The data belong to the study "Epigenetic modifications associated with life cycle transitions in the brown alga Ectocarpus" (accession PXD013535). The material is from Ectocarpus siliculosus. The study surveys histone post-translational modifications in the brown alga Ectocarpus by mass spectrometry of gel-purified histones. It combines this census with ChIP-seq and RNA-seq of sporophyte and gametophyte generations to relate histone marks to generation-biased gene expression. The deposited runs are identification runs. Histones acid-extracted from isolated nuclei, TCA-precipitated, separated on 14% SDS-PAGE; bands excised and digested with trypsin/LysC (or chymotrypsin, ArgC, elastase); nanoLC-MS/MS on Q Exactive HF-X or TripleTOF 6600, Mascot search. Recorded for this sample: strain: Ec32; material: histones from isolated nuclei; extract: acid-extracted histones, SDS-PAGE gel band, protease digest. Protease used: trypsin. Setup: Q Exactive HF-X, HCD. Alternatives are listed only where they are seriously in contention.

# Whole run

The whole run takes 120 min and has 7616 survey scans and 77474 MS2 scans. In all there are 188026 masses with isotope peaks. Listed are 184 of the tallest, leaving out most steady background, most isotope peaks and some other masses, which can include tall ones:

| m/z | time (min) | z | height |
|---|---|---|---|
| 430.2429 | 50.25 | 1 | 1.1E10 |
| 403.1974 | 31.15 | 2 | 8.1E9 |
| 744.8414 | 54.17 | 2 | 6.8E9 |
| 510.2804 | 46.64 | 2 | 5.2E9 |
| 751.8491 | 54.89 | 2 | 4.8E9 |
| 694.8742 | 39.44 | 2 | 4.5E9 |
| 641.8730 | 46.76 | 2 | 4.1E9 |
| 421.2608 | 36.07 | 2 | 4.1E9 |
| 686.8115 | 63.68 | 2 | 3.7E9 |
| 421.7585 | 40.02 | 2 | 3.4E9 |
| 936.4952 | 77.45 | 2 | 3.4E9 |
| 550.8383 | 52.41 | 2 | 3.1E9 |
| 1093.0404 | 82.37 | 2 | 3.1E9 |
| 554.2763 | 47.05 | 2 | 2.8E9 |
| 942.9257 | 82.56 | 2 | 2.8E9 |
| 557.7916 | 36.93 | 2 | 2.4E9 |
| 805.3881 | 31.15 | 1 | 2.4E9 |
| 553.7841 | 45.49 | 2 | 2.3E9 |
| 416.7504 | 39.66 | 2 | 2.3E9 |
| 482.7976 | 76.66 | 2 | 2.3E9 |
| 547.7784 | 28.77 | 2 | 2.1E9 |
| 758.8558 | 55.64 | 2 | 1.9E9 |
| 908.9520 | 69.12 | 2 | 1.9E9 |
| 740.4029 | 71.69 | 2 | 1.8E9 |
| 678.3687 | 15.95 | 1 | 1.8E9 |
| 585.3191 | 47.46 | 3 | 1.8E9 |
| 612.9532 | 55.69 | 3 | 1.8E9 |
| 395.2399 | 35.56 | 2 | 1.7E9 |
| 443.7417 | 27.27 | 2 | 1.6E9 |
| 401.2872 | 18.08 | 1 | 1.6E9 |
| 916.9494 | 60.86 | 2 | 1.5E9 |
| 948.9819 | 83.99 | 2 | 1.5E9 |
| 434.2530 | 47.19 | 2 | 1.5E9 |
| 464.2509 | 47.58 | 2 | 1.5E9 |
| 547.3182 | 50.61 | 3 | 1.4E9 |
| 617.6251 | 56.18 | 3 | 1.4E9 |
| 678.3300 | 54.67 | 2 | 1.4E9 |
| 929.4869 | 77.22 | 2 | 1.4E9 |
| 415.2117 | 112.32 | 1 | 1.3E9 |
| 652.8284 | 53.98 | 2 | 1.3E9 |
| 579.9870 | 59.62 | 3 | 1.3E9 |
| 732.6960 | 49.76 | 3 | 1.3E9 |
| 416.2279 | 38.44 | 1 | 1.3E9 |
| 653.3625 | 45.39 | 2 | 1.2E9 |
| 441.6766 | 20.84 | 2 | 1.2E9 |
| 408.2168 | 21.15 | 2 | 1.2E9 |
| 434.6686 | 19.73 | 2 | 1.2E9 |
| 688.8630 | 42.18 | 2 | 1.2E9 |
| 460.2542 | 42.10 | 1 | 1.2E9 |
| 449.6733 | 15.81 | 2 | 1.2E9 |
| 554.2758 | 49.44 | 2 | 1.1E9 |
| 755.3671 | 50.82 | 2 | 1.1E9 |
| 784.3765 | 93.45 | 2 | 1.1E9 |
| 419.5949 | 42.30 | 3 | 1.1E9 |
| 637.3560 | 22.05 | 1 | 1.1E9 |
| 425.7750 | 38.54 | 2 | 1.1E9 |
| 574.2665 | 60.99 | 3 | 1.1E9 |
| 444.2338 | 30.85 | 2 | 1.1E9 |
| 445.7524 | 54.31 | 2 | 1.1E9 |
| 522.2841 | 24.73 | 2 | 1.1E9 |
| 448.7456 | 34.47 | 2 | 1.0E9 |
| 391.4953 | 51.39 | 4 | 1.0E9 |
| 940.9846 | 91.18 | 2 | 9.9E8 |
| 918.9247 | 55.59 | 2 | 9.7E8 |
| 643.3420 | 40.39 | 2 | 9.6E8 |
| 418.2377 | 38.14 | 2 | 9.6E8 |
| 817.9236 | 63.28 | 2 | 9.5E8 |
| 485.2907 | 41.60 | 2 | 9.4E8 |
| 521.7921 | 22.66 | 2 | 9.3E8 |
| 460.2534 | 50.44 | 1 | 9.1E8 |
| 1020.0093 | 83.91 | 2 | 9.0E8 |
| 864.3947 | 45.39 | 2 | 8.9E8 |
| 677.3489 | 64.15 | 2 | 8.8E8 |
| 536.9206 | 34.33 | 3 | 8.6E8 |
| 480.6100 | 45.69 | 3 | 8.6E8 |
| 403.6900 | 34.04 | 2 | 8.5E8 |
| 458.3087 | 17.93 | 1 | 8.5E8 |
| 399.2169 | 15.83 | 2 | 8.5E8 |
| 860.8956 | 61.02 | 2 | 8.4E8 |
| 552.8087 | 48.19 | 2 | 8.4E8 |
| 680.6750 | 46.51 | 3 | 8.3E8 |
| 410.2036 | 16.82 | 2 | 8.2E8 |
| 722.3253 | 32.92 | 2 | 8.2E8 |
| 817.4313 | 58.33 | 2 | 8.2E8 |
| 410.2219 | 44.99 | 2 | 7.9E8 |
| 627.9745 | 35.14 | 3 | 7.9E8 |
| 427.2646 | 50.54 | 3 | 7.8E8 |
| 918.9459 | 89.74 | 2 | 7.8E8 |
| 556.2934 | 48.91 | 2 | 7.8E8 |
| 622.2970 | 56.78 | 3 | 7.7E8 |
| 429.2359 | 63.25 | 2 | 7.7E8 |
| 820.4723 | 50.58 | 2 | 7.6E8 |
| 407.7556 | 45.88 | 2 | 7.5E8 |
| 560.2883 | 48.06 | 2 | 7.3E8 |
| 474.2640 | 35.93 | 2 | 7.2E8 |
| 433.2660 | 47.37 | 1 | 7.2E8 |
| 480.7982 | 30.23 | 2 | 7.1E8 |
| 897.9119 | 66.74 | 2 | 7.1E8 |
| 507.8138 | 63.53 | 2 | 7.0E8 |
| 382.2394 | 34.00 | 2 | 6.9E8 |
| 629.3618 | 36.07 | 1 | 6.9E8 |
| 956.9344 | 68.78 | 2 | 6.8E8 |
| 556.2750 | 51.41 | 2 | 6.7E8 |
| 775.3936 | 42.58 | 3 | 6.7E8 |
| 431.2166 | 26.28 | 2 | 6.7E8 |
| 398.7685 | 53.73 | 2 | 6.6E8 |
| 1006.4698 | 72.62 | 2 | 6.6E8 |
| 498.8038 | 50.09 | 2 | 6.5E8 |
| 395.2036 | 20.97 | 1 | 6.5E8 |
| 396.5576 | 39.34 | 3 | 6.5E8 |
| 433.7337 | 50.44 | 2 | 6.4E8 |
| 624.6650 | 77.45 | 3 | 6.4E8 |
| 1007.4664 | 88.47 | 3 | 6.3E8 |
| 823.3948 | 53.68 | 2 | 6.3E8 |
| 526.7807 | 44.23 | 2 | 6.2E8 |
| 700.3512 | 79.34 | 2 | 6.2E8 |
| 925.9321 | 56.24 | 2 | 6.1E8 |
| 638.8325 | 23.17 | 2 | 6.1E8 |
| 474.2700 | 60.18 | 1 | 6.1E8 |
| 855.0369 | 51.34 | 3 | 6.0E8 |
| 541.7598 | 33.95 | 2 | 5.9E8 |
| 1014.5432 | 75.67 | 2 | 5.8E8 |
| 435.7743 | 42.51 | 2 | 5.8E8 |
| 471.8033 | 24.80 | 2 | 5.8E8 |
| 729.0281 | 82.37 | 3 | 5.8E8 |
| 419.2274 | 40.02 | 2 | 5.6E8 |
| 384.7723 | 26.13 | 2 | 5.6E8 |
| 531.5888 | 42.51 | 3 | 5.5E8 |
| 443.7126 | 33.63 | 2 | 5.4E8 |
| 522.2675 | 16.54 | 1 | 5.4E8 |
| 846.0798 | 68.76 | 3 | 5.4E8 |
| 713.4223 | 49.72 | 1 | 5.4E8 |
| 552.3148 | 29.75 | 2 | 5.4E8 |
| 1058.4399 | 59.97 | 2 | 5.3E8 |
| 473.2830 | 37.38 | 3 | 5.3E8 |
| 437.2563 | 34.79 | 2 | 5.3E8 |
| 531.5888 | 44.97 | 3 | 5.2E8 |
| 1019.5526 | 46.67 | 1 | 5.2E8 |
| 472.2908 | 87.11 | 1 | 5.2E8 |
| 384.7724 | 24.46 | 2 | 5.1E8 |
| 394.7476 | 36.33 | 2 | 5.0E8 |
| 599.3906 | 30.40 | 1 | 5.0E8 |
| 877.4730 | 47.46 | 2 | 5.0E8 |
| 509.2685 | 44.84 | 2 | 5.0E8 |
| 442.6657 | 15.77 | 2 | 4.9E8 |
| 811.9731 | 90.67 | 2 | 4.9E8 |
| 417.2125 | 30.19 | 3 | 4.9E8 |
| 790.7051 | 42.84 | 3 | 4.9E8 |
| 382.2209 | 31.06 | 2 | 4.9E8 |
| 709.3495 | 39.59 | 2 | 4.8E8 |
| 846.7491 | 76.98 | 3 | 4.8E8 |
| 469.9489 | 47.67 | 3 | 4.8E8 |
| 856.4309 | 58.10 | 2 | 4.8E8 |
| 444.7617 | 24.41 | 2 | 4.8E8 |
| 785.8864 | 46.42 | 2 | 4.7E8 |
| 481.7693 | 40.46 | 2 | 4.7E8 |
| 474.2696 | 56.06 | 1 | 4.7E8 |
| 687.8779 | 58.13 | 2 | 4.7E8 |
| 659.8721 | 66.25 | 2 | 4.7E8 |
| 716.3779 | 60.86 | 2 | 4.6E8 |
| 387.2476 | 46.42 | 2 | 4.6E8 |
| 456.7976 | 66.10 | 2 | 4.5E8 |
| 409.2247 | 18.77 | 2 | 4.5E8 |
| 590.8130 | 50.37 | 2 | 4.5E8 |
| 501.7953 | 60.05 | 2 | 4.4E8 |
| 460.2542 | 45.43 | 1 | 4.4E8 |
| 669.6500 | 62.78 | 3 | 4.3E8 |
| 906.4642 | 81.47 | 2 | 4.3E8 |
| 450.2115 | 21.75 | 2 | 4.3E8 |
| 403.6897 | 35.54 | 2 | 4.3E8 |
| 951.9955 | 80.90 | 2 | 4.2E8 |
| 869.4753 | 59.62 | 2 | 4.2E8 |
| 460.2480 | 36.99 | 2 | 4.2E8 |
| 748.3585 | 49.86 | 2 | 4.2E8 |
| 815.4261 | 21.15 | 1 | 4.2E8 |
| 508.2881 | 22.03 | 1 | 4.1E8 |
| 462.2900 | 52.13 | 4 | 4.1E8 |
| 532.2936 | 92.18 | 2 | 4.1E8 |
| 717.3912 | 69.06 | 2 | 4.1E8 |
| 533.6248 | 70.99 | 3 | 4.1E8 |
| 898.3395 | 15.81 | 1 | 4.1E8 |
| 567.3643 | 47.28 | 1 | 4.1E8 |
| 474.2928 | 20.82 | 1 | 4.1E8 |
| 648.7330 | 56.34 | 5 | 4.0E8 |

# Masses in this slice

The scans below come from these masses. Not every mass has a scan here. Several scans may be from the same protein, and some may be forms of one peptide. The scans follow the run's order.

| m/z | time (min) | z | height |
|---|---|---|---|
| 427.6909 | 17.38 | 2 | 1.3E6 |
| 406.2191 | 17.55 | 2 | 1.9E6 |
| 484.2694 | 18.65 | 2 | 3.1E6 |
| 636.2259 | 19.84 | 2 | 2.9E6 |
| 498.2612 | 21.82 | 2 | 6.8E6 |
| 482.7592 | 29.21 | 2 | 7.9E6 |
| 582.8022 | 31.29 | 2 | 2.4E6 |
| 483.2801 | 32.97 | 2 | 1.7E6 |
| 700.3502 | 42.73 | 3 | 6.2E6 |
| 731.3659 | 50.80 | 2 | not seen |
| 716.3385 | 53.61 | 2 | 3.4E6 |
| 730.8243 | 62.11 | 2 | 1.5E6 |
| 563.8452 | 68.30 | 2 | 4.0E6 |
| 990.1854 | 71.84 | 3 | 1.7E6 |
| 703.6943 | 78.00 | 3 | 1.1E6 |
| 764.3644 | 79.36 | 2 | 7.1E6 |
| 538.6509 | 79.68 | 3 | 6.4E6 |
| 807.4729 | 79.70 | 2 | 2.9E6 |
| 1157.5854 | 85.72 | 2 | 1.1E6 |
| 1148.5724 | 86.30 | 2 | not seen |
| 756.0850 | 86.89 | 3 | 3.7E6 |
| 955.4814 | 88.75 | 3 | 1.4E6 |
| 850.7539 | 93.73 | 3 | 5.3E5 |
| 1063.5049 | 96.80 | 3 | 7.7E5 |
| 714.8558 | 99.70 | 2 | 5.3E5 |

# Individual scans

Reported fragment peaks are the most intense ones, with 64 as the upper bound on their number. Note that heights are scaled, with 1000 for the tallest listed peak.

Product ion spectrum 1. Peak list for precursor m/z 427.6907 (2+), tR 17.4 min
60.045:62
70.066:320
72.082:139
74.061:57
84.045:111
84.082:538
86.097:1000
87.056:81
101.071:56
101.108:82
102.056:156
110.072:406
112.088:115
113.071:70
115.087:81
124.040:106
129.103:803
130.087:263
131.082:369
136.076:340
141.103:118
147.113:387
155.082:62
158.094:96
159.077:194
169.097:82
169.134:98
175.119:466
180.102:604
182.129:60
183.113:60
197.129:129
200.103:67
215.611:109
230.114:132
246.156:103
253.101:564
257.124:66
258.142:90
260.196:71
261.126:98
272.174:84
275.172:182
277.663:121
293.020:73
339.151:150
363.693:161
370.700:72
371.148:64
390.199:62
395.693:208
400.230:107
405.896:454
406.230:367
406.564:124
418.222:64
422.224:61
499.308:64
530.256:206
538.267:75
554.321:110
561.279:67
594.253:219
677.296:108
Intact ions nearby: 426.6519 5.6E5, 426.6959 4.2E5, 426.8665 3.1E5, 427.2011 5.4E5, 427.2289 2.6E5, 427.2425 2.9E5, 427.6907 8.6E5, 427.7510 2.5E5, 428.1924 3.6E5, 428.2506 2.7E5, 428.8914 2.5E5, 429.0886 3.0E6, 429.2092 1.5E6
Ions assigned: 147.113 y(1) +K, 275.172 y(3) +GA, 390.199 y(4) +D, 594.253 y(6) +GM(ox), 371.148 y(7)(2+) +M(ox), 261.126 b(2) +LM(ox), 129.103 y(1)-H2O, 130.087 y(1)-NH3, 258.142 y(3)-NH3, 530.256 y(6)-CH4SO, 677.296 y(7)-CH4SO, 339.151 y(7)-CH4SO(2+), 197.129 b(2)-CH4SO, 395.693 prec-CH4SO(2+), 84.082 imm K-NH3, 86.097 imm L/I, 101.108 imm K
Putative peptide: LM(ox)GM(ox)DGAK (prob. 99%)
Protein: Geranylgeranyl pyrophosphate synthetase, chloroplast (GGPPS1, D7FS52)

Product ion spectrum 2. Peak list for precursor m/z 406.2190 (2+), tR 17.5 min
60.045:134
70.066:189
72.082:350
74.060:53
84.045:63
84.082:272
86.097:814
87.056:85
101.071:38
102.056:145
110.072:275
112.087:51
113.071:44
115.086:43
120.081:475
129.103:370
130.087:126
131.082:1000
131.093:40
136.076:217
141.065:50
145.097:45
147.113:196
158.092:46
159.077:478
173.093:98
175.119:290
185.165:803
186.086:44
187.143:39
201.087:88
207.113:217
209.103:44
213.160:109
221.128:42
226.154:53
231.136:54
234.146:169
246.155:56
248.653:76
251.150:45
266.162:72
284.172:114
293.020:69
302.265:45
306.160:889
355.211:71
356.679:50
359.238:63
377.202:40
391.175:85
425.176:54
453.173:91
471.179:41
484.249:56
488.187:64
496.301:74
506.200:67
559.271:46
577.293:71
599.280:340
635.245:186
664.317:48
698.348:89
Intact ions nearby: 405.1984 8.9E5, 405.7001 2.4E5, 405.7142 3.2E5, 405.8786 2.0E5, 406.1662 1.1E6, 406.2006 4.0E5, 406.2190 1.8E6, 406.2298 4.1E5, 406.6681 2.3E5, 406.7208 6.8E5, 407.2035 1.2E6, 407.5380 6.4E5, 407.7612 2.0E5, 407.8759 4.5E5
Ions assigned: 147.113 y(1) +K, 284.172 y(2) +H, 355.211 y(3) +A, 484.249 y(4) +E, 599.280 y(5) +D, 698.348 y(6) +V, 213.160 b(2) +LV, 129.103 y(1)-H2O, 130.087 y(1)-NH3, 266.162 y(2)-H2O, 185.165 a(2), 453.173 internal DEAH, 72.082 imm V, 84.045 imm E-H2O, 84.082 imm K-NH3, 86.097 imm L/I, 102.056 imm E, 110.072 imm H
Putative peptide: LVDEAHK (prob. 99%)
Protein: Geranylgeranyl pyrophosphate synthetase, chloroplast (GGPPS1, D7FS52)

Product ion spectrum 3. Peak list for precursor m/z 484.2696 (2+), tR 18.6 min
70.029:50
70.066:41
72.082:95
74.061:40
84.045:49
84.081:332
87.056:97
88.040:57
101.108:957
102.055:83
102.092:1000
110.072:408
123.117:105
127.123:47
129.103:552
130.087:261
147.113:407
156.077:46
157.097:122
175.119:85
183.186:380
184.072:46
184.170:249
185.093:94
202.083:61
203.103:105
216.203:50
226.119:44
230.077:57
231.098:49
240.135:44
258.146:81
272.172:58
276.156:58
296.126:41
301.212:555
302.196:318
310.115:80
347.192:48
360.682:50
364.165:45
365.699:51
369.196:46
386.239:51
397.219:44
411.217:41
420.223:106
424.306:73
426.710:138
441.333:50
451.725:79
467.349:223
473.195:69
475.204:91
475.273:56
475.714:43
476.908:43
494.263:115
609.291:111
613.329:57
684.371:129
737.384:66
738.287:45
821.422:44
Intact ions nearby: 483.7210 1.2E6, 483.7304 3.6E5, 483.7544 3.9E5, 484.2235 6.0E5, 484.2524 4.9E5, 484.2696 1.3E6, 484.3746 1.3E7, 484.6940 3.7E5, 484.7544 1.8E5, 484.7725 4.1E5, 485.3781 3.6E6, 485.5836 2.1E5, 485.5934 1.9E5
Ions assigned: -
Putative peptide: not identified

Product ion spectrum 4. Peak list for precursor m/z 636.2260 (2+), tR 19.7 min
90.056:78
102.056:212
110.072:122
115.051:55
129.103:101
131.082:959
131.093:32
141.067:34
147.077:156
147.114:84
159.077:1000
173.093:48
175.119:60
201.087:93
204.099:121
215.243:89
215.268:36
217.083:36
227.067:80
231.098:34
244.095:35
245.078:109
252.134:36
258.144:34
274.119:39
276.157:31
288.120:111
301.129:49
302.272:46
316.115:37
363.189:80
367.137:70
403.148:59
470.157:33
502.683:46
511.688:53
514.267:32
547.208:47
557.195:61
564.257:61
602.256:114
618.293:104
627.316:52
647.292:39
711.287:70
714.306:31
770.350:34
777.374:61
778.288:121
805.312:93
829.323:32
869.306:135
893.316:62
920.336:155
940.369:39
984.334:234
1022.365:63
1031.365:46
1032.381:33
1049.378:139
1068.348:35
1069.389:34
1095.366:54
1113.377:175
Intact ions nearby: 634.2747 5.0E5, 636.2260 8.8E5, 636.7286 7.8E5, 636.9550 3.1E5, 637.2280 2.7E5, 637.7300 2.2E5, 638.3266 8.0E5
Ions assigned: -
Putative peptide: not identified

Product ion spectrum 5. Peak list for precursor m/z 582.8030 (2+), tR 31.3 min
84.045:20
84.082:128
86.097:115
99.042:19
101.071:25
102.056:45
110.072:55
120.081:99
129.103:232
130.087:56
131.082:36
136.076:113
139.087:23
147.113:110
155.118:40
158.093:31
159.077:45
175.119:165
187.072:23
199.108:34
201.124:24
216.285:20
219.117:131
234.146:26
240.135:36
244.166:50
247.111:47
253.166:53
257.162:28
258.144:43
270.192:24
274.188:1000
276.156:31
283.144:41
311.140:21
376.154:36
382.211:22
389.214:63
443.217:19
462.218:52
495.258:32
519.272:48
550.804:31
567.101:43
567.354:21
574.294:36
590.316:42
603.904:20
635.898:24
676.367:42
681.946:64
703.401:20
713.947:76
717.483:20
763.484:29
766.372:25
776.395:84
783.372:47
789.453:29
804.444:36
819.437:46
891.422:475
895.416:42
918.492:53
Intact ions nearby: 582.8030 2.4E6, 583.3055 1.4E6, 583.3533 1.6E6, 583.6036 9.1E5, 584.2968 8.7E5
Ions assigned: 175.119 y(1) +R, 274.188 y(2) +V, 389.214 y(3) +D, 766.372 y(6) +YVD, 895.416 y(7) +E, 270.192 b(2) +LR, 776.395 b(6), 891.422 b(7) +D, 158.093 y(1)-NH3, 257.162 y(2)-NH3, 253.166 b(2)-NH3, 382.211 b(3)-NH3, 574.294 prec-NH3(2+), 84.045 imm E-H2O, 86.097 imm L/I, 102.056 imm E, 136.076 imm Y
Putative peptide: LREYVDDVR (prob. 99%)
Protein: ribose-phosphate diphosphokinase (Esi_0320_0040, D7FX99)

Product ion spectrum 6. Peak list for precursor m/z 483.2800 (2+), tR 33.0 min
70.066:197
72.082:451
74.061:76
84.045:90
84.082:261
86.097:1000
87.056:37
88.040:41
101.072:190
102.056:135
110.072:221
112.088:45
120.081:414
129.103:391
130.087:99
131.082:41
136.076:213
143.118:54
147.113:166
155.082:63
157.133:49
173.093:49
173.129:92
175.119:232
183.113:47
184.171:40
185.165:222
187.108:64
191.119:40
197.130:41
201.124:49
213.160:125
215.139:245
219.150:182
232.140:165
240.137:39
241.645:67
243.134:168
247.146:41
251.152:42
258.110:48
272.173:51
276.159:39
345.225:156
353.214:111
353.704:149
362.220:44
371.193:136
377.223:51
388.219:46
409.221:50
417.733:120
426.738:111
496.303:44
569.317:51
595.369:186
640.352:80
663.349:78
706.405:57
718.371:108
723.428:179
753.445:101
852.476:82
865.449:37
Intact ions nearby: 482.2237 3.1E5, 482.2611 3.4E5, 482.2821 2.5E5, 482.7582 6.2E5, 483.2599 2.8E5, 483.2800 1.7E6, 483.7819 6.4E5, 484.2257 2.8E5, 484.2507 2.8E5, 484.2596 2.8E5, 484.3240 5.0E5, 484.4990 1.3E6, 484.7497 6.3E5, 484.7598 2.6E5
Ions assigned: 175.119 y(1) +R, 232.140 y(2) +G, 345.225 y(3) +I, 241.645 y(4)(2+) +H, 595.369 y(5) +L, 723.428 y(6) +Q, 362.220 y(6)(2+), 852.476 y(7) +E, 426.738 y(7)(2+), 243.134 b(2) +IE, 371.193 b(3) +Q, 706.405 y(6)-NH3, 353.704 y(6)-NH3(2+), 417.733 y(7)-H2O(2+), 215.139 a(2), 84.045 imm E-H2O, 86.097 imm L/I, 101.072 imm Q, 102.056 imm E, 110.072 imm H, 112.088 imm R-NH3
Putative peptide: IEQLHIGR (prob. 99%)
Protein: ribose-phosphate diphosphokinase (Esi_0320_0040, D7FX99)

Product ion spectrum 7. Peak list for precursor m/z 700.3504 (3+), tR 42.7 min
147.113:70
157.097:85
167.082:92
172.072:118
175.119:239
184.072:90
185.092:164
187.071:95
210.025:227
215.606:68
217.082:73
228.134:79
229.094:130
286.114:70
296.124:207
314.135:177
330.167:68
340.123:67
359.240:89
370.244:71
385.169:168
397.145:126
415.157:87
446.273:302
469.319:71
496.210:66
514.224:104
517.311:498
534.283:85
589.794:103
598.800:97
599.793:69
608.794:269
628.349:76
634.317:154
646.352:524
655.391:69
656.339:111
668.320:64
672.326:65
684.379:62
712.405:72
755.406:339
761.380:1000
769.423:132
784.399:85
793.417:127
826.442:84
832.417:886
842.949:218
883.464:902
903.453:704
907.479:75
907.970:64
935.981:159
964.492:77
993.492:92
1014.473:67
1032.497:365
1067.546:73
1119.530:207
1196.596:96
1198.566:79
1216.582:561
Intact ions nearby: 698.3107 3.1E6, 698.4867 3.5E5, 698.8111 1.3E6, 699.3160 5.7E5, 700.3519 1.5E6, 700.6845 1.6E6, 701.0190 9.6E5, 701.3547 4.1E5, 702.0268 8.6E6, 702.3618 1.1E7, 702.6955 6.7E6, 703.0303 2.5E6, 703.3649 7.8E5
Ions assigned: 175.119 y(1) +R, 359.240 y(3) +AI, 446.273 y(4) +S, 517.311 y(5) +A, 646.352 y(6) +E, 761.380 y(7) +D, 832.417 y(8) +A, 903.453 y(9) +A, 1032.497 y(10) +E, 1119.530 y(11) +S, 1216.582 y(12) +P, 608.794 y(12)(2+), 793.417 y(15)(2+) +K(me)VQ, 842.949 y(16)(2+) +V, 935.981 y(18)(2+) +GE, 964.492 y(19)(2+) +G, 172.072 b(3) +GGG, 229.094 b(4) +G, 286.114 b(5) +G, 415.157 b(6) +E, 514.224 b(7) +V, 656.339 b(8) +K(me), 755.406 b(9) +V, 883.464 b(10) +Q, 1067.546 b(12) +PS, 534.283 b(12)(2+), 1196.596 b(13) +E, 598.800 b(13)(2+), 634.317 b(14)(2+) +A, 628.349 y(6)-H2O, 1198.566 y(12)-H2O, 599.793 y(12)-H2O(2+), 397.145 b(6)-H2O, 589.794 b(13)-H2O(2+), 157.097 internal PS-CO, 167.082 internal PS-H2O, 185.092 internal PS, 187.071 internal GE, 217.082 internal SE, 228.134 internal VQ, 296.124 internal PSE-H2O, 314.135 internal PSE, 370.244 internal K(me)VQ, 385.169 internal PSEA
Putative peptide: GGGGGEVK(me)VQPSEAADEASAIR (prob. 90%)
Protein: C-CAP/cofactor C-like domain-containing protein (Esi_0056_0091, D8LQ02)

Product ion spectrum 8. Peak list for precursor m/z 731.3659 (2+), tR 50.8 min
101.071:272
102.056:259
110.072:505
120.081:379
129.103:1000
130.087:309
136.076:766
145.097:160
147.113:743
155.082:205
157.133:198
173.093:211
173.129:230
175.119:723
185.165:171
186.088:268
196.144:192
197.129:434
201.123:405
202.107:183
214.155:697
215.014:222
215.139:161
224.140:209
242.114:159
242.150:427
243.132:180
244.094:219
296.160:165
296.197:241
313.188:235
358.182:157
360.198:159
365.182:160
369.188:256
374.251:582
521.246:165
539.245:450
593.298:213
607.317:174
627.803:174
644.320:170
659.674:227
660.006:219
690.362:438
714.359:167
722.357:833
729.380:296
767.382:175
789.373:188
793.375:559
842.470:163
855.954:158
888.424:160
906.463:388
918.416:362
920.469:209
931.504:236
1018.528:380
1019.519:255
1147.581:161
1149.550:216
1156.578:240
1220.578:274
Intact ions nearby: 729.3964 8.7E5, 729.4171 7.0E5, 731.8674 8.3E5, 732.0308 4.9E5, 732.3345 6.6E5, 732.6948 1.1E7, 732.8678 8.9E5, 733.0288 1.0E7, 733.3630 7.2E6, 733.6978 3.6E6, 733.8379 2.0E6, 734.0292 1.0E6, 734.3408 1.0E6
Ions assigned: 147.113 y(1) +K, 593.298 y(5), 793.375 y(7) +AE, 906.463 y(8) +I, 1149.550 y(10) +NE, 1220.578 y(11) +A, 242.150 b(2) +QL, 313.188 b(3) +A, 129.103 y(1)-H2O, 130.087 y(1)-NH3, 729.380 y(7)-CH4SO, 224.140 b(2)-H2O, 296.160 b(3)-NH3, 539.245 b(5)-NH3, 101.071 a(1), 214.155 a(2), 722.357 prec-H2O(2+), 102.056 imm E
Putative peptide: QLANEIAEEM(ox)GLK (prob. 99%)
Protein: ribose-phosphate diphosphokinase (Esi_0320_0040, D7FX99)

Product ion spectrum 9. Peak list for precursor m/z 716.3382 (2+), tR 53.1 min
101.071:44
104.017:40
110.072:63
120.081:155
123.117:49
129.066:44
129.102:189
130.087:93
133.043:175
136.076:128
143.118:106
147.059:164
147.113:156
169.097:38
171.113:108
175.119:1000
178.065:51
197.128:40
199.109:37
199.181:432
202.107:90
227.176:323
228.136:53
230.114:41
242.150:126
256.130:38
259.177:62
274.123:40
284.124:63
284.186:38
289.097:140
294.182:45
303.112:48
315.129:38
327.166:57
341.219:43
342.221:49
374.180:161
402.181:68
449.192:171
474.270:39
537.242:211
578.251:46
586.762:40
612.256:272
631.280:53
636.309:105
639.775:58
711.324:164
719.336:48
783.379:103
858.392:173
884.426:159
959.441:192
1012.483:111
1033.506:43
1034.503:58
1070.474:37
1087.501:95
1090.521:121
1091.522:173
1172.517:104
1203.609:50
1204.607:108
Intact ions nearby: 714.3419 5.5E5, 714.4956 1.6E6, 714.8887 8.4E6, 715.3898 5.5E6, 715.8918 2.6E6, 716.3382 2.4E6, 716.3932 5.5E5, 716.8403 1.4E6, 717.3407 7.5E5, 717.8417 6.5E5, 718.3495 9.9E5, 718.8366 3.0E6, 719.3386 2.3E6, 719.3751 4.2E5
Ions assigned: -
Putative peptide: unassigned

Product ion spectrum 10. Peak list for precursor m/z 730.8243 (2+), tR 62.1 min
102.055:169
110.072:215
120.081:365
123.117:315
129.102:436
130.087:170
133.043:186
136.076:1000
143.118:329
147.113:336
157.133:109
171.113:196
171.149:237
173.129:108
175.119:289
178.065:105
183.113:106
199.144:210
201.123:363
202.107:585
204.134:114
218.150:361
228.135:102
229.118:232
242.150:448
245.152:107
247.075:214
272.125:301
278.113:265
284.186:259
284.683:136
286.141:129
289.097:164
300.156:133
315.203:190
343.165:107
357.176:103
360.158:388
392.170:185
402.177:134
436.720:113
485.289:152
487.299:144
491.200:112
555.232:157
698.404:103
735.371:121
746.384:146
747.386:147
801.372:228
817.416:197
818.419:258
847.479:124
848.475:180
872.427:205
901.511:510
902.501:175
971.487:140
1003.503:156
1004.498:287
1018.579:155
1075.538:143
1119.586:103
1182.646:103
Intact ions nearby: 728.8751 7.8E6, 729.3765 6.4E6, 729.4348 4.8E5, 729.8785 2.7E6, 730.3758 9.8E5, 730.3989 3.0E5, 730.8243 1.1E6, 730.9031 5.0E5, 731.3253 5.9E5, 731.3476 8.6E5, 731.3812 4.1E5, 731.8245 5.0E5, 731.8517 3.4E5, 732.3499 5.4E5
Ions assigned: -
Putative peptide: not identified

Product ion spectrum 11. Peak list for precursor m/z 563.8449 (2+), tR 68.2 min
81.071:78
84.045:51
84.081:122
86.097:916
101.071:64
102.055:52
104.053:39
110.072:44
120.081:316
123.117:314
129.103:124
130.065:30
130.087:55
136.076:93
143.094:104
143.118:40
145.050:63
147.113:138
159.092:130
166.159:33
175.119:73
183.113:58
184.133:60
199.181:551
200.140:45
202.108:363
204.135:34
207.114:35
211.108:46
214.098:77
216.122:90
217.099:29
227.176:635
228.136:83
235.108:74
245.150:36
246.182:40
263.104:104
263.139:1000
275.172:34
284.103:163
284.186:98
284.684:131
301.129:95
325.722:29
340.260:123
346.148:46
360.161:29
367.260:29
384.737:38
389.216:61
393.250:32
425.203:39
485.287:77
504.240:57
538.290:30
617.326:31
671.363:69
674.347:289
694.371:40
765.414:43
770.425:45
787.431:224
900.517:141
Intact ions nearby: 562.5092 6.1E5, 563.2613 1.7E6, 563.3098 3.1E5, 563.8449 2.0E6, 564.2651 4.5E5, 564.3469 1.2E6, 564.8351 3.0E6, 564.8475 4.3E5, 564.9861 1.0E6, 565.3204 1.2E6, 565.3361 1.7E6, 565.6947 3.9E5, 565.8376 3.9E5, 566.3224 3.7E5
Ions assigned: 147.113 y(1) +K, 204.135 y(2) +G, 275.172 y(3) +A, 389.216 y(4) +N, 504.240 y(5) +D, 617.326 y(6) +L, 674.347 y(7) +G, 787.431 y(8) +L, 900.517 y(9) +I, 227.176 b(2) +IL, 340.260 b(3) +I, 129.103 y(1)-H2O, 130.087 y(1)-NH3, 199.181 a(2), 84.081 imm K-NH3, 86.097 imm L/I
Putative peptide: ILILGLDNAGK (prob. 90%)
Protein: ARL1, ARF-like Ras superfamily GTPase (ARL1, D7G8D7)

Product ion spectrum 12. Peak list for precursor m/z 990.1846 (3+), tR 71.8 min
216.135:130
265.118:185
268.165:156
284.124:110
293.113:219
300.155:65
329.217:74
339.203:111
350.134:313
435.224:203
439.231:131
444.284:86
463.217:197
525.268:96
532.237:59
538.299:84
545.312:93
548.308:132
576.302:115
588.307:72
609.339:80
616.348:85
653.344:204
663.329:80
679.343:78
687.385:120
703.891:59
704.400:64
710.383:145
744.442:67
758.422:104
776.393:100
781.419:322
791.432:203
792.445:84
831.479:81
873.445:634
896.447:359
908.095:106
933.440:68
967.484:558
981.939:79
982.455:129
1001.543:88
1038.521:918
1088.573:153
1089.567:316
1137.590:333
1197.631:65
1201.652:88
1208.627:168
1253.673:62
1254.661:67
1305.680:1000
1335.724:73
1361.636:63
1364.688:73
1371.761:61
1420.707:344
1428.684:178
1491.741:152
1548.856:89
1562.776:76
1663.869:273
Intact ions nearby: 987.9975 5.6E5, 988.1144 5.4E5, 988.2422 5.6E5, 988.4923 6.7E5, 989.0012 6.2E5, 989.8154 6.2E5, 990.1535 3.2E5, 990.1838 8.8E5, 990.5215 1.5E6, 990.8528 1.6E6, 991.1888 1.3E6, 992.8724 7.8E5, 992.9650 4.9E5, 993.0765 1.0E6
Ions assigned: 439.231 y(3) +TYR, 538.299 y(4) +V, 609.339 y(5) +A, 710.383 y(6) +T, 781.419 y(7) +A, 896.447 y(8) +D, 967.484 y(9) +A, 1038.521 y(10) +A, 1137.590 y(11) +V, 1208.627 y(12) +A, 1305.680 y(13) +P, 653.344 y(13)(2+), 1420.707 y(14) +D, 1491.741 y(15) +A, 1562.776 y(16) +A, 1089.567 y(23)(2+), 1253.673 y(26)(2+) +LSK, 293.113 b(2) +YE, 350.134 b(3) +G, 463.217 b(4) +L, 576.302 b(5) +L, 663.329 b(6) +S, 791.432 b(7) +K, 1335.724 b(13), 703.891 b(14)(2+) +A, 1548.856 b(16) +AA, 1663.869 b(17) +D, 1001.543 b(21)(2+), 265.118 a(2), 435.224 a(4), 548.308 a(5), 216.135 internal SK, 268.165 internal PVA, 284.124 internal ADP, 300.155 internal EGL, 329.217 internal LSK, 339.203 internal PVAA, 525.268 internal PVAAAD, 545.312 internal PPPGPV
Putative peptide: YEGLLSKPPPGPVAAADPAVAADATAVTYR (prob. 99%)
Protein: C-CAP/cofactor C-like domain-containing protein (Esi_0056_0091, D8LQ02)

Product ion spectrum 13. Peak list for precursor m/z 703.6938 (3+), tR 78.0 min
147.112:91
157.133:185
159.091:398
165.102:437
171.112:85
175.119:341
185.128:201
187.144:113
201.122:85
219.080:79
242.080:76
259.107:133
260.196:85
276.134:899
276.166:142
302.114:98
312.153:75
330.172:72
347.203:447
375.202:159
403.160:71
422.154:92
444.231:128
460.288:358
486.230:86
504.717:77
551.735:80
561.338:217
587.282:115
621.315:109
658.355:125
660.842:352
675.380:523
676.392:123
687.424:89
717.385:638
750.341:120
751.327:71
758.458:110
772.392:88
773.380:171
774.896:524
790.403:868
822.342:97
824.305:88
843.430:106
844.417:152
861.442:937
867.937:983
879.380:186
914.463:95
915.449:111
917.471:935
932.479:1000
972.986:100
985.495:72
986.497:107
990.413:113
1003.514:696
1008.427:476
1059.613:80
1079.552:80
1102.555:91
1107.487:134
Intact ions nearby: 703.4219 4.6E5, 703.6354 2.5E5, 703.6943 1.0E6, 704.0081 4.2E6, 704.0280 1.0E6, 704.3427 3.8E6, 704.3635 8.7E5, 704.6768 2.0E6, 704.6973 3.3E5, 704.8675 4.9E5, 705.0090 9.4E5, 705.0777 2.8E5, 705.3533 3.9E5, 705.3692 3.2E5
Ions assigned: 175.119 y(1) +R, 621.315 y(4) +PYW, 660.842 y(11)(2+), 717.385 y(12)(2+) +L, 774.896 y(13)(2+) +D, 867.937 y(14)(2+) +W, 917.471 y(15)(2+) +V, 276.134 b(2) +FQ, 375.202 b(3) +V, 972.986 y(16)-NH3(2+), 259.107 b(2)-NH3, 159.091 imm W
Putative peptide: FQVWDLGGQTSIRPYWR (prob. 90%)
Protein: ARL1, ARF-like Ras superfamily GTPase (ARL1, D7G8D7)
Probably mixed in: LAWDTYEEVAAADNTIATR (3+, m/z 704.01): 185.128 b(2), 276.166 y(2), 347.203 y(3), 460.288 y(4), 486.230 b(4), 561.338 y(5), 587.282 b(5), 675.380 y(6), 750.341 b(6), 790.403 y(7), 861.442 y(8), 879.380 b(7), 932.479 y(9), 1003.514 y(10), 1008.427 b(8)

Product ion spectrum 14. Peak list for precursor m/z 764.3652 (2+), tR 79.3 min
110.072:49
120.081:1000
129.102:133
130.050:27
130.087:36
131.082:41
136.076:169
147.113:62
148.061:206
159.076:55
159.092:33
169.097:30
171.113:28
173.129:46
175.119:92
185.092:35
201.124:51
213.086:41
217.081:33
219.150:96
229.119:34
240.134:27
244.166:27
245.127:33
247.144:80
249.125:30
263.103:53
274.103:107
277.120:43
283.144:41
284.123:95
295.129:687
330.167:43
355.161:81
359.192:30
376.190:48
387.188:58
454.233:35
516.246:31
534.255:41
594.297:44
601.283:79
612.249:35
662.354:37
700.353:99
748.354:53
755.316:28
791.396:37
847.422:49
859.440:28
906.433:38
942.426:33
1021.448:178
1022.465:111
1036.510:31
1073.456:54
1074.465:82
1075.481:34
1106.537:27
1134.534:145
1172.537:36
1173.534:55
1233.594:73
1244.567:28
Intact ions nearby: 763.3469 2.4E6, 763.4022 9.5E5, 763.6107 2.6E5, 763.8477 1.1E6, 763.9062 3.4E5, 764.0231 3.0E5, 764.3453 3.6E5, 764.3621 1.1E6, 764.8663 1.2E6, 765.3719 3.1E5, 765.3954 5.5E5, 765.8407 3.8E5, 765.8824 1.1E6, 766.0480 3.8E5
Ions assigned: 148.061 y(1) +E, 295.129 y(2) +F, 159.076 b(2) +SA, 274.103 b(3) +D, 387.188 b(4) +L, 534.255 b(5) +F, 662.354 b(6) +K, 791.396 b(7) +E, 1021.448 b(9) +DD, 1134.534 b(10) +I, 1233.594 b(11) +V, 130.050 y(1)-H2O, 277.120 y(2)-H2O, 376.190 y(3)-H2O, 516.246 b(5)-H2O, 131.082 a(2), 359.192 a(4), 1106.537 a(10), 201.124 internal DL-CO, 219.150 internal VF-CO, 229.119 internal DL, 247.144 internal VF, 120.081 imm F
Putative peptide: SADLFKEDDIVFE (prob. 99%)
Protein: ribose-phosphate diphosphokinase (Esi_0320_0040, D7FX99)

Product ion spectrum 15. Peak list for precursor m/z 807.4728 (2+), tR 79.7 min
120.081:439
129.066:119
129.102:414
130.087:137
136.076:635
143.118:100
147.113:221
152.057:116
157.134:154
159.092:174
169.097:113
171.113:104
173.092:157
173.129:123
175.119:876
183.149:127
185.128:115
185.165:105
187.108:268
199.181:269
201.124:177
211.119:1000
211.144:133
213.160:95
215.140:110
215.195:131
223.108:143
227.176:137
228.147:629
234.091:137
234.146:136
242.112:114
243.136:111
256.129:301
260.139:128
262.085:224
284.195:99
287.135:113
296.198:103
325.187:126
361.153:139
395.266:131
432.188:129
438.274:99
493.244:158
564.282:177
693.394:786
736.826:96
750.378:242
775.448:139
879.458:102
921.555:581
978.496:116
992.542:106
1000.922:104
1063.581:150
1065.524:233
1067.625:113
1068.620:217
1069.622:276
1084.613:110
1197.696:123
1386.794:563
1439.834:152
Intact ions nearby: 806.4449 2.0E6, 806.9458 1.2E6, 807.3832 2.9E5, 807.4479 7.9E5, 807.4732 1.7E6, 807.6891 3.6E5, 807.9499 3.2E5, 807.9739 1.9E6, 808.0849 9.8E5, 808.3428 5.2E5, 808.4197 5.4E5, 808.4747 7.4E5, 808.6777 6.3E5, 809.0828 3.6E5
Ions assigned: 175.119 y(1) +R, 693.394 y(5), 879.458 y(7) +AD, 992.542 y(8) +I, 1063.581 y(9) +A, 1386.794 y(12) +PLL, 228.147 b(2) +AR, 438.274 b(4) +PL, 921.555 b(9), 1084.613 b(10) +Y, 1197.696 b(11) +I, 1439.834 b(13) +IE, 287.135 y(2)-NH3, 211.119 b(2)-NH3, 157.134 internal LA-CO, 183.149 internal PL-CO, 185.128 internal LA, 211.144 internal PL, 215.140 internal IE-CO, 243.136 internal IE, 395.266 internal PLLA, 136.076 imm Y
Putative peptide: ARPLLAIADYIIER (prob. 99%)
Protein: Geranylgeranyl pyrophosphate synthetase, chloroplast (GGPPS1, D7FS52)
Probably mixed in: IIGATIVGAGAGDM(ox)ISEVSVAMQSK (3+, m/z 807.75): 147.113 y(1), 227.176 b(2), 234.146 y(2), 284.195 b(3), 493.244 y(4), 564.282 y(5), 750.378 y(7), 978.496 y(9), 1065.524 y(10)

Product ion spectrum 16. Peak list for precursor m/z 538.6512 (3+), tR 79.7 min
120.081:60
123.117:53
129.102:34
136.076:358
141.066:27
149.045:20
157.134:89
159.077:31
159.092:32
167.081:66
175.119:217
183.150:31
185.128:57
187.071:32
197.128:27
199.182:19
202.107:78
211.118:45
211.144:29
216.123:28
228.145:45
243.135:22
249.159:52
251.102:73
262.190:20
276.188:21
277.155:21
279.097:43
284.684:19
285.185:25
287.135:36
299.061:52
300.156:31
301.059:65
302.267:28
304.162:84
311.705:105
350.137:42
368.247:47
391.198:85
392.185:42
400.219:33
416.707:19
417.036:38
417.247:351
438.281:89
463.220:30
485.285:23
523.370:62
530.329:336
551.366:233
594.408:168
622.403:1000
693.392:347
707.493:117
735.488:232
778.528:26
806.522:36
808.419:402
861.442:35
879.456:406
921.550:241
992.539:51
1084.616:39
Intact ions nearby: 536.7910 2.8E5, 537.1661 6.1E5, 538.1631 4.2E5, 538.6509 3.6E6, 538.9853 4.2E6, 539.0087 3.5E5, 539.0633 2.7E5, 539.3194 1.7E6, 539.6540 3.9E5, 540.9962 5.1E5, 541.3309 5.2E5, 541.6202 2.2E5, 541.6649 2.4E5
Same neutral mass as scan 15, at another charge and at about the same time. Shared peaks include that scan's b(2), b(4), b(9), b(10), y(1), y(5), y(7) and y(8).
Ions assigned: 175.119 y(1) +R, 304.162 y(2) +E, 417.247 y(3) +I, 530.329 y(4) +I, 693.392 y(5) +Y, 808.419 y(6) +D, 879.456 y(7) +A, 992.539 y(8) +I, 228.145 b(2) +AR, 438.281 b(4) +PL, 551.366 b(5) +L, 276.188 b(5)(2+), 622.403 b(6) +A, 311.705 b(6)(2+), 735.488 b(7) +I, 368.247 b(7)(2+), 806.522 b(8) +A, 921.550 b(9) +D, 1084.616 b(10) +Y, 287.135 y(2)-NH3, 400.219 y(3)-NH3, 861.442 y(7)-H2O, 211.118 b(2)-NH3, 523.370 a(5), 594.408 a(6), 707.493 a(7), 778.528 a(8), 157.134 internal LA-CO, 159.077 internal AD-CO, 183.150 internal PL-CO, 185.128 internal LA, 187.071 internal AD, 211.144 internal PL, 243.135 internal IE, 249.159 internal YI-CO, 251.102 internal DY-CO, 277.155 internal YI, 279.097 internal DY, 300.156 internal IAD, 350.137 internal ADY, 463.220 internal IADY, 136.076 imm Y
Putative peptide: ARPLLAIADYIIER (prob. 99%)
Protein: Geranylgeranyl pyrophosphate synthetase, chloroplast (GGPPS1, D7FS52)

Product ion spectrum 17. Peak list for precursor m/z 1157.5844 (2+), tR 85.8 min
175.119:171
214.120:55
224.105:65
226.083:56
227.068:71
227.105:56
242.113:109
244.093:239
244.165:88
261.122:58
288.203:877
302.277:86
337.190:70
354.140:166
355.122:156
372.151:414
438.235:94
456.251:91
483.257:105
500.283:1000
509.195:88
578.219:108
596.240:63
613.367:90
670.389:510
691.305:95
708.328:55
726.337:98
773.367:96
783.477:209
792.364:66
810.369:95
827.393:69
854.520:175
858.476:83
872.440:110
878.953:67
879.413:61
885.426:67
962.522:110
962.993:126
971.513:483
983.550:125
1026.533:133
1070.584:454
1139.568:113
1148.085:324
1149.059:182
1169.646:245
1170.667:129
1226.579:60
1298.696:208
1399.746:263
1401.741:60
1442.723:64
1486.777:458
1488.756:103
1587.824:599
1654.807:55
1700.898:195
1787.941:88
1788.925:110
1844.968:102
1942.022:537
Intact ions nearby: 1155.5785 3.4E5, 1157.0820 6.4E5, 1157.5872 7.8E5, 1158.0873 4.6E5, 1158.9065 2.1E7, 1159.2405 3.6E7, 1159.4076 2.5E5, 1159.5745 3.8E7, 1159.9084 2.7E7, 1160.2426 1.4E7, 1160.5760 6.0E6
Ions assigned: 175.119 y(1) +R, 288.203 y(2) +I, 500.283 y(4) +PD, 613.367 y(5) +L, 670.389 y(6) +G, 783.477 y(7) +L, 983.550 y(9) +EA, 1070.584 y(10) +S, 1169.646 y(11) +V, 1298.696 y(12) +E, 1399.746 y(13) +T, 1486.777 y(14) +S, 1587.824 y(15) +T, 1700.898 y(16) +L, 1787.941 y(17) +S, 1844.968 y(18) +G, 1942.022 y(19) +P, 971.513 y(19)(2+), 244.093 b(2) +QD, 372.151 b(3) +Q, 726.337 b(7), 827.393 b(8) +T, 483.257 y(4)-NH3, 962.993 y(19)-NH3(2+), 1026.533 y(20)-H2O(2+), 226.083 b(2)-H2O, 227.068 b(2)-NH3, 354.140 b(3)-H2O, 355.122 b(3)-NH3, 509.195 b(5)-NH3, 708.328 b(7)-H2O, 810.369 b(8)-NH3, 1148.085 prec-H2O(2+), 224.105 internal PGS-H2O, 242.113 internal PGS
Putative peptide: QDQPGSLTSTEVSEALGLPDIR as its M+1 isotope (prob. 99%)
Protein: ARL1, ARF-like Ras superfamily GTPase (ARL1, D7G8D7)

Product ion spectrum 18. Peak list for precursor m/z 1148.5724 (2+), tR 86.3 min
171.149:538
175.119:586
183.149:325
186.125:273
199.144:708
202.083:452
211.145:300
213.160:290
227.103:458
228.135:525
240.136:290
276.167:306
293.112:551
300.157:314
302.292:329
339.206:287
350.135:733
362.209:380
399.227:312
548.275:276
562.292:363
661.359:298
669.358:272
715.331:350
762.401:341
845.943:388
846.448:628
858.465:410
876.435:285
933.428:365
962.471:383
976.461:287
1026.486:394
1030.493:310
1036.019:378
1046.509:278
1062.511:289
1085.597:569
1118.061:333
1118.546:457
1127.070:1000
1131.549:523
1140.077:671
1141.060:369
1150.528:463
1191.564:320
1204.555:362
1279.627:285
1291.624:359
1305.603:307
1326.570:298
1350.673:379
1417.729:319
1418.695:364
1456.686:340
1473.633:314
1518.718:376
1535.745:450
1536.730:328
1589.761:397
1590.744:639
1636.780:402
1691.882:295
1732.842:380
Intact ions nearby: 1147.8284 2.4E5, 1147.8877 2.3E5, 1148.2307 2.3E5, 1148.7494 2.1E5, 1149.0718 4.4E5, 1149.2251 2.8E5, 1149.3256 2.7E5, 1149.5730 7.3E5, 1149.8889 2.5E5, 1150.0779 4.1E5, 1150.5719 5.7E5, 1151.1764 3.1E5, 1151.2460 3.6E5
Ions assigned: -
Putative peptide: no confident match

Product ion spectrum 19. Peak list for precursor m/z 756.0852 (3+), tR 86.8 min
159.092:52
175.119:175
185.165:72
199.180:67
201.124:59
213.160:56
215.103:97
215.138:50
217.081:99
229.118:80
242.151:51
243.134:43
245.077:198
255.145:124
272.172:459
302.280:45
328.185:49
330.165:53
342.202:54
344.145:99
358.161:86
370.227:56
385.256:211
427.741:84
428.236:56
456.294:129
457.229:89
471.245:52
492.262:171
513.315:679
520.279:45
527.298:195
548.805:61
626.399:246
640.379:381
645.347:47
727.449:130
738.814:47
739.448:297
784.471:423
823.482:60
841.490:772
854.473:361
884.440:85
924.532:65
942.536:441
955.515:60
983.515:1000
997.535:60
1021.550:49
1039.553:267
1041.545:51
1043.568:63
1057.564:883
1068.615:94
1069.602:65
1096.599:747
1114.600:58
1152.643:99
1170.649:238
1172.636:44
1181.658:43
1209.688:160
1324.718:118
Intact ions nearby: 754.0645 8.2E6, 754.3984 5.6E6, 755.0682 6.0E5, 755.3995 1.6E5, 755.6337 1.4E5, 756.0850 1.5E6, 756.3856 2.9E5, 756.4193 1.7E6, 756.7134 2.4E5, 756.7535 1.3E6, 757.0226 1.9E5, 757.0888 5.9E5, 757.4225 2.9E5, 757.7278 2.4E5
Ions assigned: 175.119 y(1) +R, 272.172 y(2) +P, 385.256 y(3) +L, 456.294 y(4) +A, 513.315 y(5) +G, 626.399 y(6) +L, 727.449 y(7) +T, 784.471 y(8) +G, 841.490 y(9) +G, 942.536 y(10) +T, 1057.564 y(11) +D, 1170.649 y(12) +I, 527.298 b(5), 640.379 b(6) +I, 739.448 b(7) +V, 370.227 b(7)(2+), 854.473 b(8) +D, 427.741 b(8)(2+), 983.515 b(9) +E, 492.262 b(9)(2+), 1096.599 b(10) +L, 548.805 b(10)(2+), 1209.688 b(11) +I, 1324.718 b(12) +D, 255.145 y(2)-NH3, 823.482 y(9)-H2O, 924.532 y(10)-H2O, 1039.553 y(11)-H2O, 520.279 y(11)-H2O(2+), 1152.643 y(12)-H2O, 185.165 internal VI-CO, 201.124 internal ID-CO, 213.160 internal VI, 215.103 internal DV, 215.138 internal TL, 217.081 internal DT, 229.118 internal ID, 242.151 internal LGA, 243.134 internal EL, 245.077 internal DE, 328.185 internal IVD, 330.165 internal IDT, 342.202 internal LID, 344.145 internal VDE, 358.161 internal DEL, 457.229 internal IVDE, 471.245 internal DELI
Putative peptide: GRDVVIVDELIDTGGTLGALPR (prob. 99%)
Protein: ribose-phosphate diphosphokinase (Esi_0320_0040, D7FX99)

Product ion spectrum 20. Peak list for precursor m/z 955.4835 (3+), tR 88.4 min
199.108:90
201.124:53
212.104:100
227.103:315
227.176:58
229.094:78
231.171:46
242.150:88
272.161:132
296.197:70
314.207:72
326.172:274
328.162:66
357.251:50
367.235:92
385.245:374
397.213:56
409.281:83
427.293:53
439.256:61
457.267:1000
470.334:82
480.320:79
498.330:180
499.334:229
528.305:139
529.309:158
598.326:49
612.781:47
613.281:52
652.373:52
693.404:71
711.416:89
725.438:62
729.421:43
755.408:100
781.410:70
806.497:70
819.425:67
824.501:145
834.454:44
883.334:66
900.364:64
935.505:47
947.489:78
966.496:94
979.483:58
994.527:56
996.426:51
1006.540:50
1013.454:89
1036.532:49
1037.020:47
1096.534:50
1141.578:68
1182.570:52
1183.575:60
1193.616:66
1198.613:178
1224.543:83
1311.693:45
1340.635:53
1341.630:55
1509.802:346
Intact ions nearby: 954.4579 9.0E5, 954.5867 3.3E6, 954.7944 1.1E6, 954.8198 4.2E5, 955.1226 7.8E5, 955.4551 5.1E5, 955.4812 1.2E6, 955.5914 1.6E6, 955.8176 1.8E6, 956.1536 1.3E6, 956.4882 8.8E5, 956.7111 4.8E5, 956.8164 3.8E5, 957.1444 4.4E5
Ions assigned: 652.373 y(5), 781.410 y(6) +E, 994.527 y(8) +NV, 1141.578 y(9) +F, 1198.613 y(10) +G, 1311.693 y(11) +I, 1509.802 y(13) +PT, 755.408 y(13)(2+), 242.150 b(2) +LQ, 900.364 b(8), 1013.454 b(9) +I, 883.334 b(8)-NH3, 996.426 b(9)-NH3, 1224.543 b(11)-H2O
Putative peptide: LQNEADDNIQTIPTIGFNVETLQYK (prob. 90%)
Protein: ARL1, ARF-like Ras superfamily GTPase (ARL1, D7G8D7)

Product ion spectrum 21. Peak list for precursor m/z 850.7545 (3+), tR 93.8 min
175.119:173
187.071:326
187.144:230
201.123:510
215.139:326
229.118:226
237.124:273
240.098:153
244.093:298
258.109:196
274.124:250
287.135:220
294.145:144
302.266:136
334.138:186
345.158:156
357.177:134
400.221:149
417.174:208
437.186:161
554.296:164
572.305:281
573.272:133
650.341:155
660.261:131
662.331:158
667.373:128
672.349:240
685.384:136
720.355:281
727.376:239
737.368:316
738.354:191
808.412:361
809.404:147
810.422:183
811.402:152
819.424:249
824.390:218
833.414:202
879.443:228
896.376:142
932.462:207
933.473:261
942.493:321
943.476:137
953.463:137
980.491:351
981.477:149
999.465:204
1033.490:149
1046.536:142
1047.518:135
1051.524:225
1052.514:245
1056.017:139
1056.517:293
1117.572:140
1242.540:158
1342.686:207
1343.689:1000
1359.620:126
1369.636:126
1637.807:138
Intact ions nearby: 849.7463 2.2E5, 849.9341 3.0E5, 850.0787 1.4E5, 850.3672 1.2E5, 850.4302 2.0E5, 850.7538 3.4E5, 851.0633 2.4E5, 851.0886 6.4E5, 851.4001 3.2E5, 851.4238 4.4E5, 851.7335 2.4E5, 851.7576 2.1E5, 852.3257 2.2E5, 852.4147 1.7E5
Ions assigned: -
Putative peptide: unknown

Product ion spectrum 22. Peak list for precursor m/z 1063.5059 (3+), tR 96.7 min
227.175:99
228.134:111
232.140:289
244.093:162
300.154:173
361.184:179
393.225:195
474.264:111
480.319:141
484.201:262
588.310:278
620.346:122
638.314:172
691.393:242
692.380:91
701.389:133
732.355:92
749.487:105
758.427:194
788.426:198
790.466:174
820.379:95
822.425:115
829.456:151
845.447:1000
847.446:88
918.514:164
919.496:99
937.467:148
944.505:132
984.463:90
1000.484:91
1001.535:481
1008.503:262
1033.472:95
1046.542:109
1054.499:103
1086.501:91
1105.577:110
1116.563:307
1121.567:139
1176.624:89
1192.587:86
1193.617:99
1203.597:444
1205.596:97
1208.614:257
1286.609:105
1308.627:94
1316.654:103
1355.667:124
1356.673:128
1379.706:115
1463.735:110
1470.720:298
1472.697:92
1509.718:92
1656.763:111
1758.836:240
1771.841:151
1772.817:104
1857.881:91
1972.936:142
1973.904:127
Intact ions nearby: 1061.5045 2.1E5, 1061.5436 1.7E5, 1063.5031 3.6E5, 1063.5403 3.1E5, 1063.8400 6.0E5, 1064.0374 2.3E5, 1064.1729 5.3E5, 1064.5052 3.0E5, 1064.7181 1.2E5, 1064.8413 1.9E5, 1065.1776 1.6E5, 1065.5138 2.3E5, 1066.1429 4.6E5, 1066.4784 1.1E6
Ions assigned: -
Putative peptide: no peptide assigned

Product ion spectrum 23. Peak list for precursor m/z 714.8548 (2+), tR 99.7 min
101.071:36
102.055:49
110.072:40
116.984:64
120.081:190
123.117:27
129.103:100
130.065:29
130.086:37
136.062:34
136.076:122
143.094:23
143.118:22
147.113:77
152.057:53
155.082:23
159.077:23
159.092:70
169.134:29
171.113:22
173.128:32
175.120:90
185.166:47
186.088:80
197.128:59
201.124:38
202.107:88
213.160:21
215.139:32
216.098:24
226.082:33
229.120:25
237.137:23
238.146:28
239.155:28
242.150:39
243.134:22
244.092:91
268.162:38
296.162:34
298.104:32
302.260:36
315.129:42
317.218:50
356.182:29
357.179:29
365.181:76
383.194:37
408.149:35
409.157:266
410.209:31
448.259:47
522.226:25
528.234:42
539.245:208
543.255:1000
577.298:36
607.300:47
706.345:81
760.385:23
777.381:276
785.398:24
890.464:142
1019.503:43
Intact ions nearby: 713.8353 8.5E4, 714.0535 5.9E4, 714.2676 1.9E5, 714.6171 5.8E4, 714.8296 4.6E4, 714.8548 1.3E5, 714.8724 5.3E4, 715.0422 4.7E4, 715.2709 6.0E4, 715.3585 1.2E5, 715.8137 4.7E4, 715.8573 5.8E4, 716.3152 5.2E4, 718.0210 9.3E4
Ions assigned: 147.113 y(1) +K, 317.218 y(3) +GL, 448.259 y(4) +M, 577.298 y(5) +E, 706.345 y(6) +E, 777.381 y(7) +A, 890.464 y(8) +I, 1019.503 y(9) +E, 296.162 b(3) +(pyro)-QLA, 539.245 b(5) +NE, 129.103 y(1)-H2O, 130.086 y(1)-NH3, 197.128 a(2), 268.162 a(3), 315.129 internal ANE, 357.179 internal NEI, 101.071 imm Q, 102.055 imm E
Putative peptide: (pyro)-QLANEIAEEMGLK (prob. 99%)
Protein: ribose-phosphate diphosphokinase (Esi_0320_0040, D7FX99)

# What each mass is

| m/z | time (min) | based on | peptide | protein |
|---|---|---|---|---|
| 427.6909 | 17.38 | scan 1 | LM(ox)GM(ox)DGAK | GGPPS1 |
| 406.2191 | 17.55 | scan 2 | LVDEAHK | GGPPS1 |
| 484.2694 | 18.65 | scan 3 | unassigned | - |
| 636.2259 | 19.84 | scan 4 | unassigned | - |
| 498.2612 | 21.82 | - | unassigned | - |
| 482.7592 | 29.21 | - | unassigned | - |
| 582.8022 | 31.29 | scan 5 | LREYVDDVR | ribose-phosphate diphosphokinase (D7FX99) |
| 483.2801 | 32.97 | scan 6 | IEQLHIGR | ribose-phosphate diphosphokinase (D7FX99) |
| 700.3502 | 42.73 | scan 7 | GGGGGEVK(me)VQPSEAADEASAIR | C-CAP/cofactor C-like domain-containing protein (D8LQ02) |
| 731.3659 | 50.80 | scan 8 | QLANEIAEEM(ox)GLK | ribose-phosphate diphosphokinase (D7FX99) |
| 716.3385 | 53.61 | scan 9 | unassigned | - |
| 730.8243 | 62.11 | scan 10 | unassigned | - |
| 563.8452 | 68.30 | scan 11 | ILILGLDNAGK | ARL1 |
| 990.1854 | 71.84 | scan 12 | YEGLLSKPPPGPVAAADPAVAADATAVTYR | C-CAP/cofactor C-like domain-containing protein (D8LQ02) |
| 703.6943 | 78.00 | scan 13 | FQVWDLGGQTSIRPYWR | ARL1 |
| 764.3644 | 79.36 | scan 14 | SADLFKEDDIVFE | ribose-phosphate diphosphokinase (D7FX99) |
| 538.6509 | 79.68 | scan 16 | ARPLLAIADYIIER | GGPPS1 |
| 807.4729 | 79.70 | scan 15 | ARPLLAIADYIIER | GGPPS1 |
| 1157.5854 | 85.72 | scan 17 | QDQPGSLTSTEVSEALGLPDIR as its M+1 isotope | ARL1 |
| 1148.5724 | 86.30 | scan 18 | unassigned | - |
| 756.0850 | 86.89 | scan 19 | GRDVVIVDELIDTGGTLGALPR | ribose-phosphate diphosphokinase (D7FX99) |
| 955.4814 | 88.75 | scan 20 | LQNEADDNIQTIPTIGFNVETLQYK | ARL1 |
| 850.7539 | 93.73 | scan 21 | unassigned | - |
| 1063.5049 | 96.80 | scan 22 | unassigned | - |
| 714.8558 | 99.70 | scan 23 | (pyro)-QLANEIAEEMGLK | ribose-phosphate diphosphokinase (D7FX99) |

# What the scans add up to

- Scans 1, 2, 15 and 16: 3 peptides of Geranylgeranyl pyrophosphate synthetase, chloroplast (GGPPS1, D7FS52). These scans cover residues 99-106, 112-118 and 127-140 of its 142 residues.
- Scans 5, 6, 8, 14, 19 and 23: 5 peptides of ribose-phosphate diphosphokinase (Esi_0320_0040, D7FX99). These scans cover residues 119-131, 263-271, 301-322, 374-381 and 394-406 of its 406 residues.
- Scans 7 and 12: 2 peptides of C-CAP/cofactor C-like domain-containing protein (Esi_0056_0091, D8LQ02). These scans cover residues 128-149 and 162-191 of its 258 residues.
- Scans 11, 13, 17 and 20: 4 peptides of ARL1, ARF-like Ras superfamily GTPase (ARL1, D7G8D7). These scans cover residues 20-30, 37-61, 65-81 and 130-151 of its 184 residues.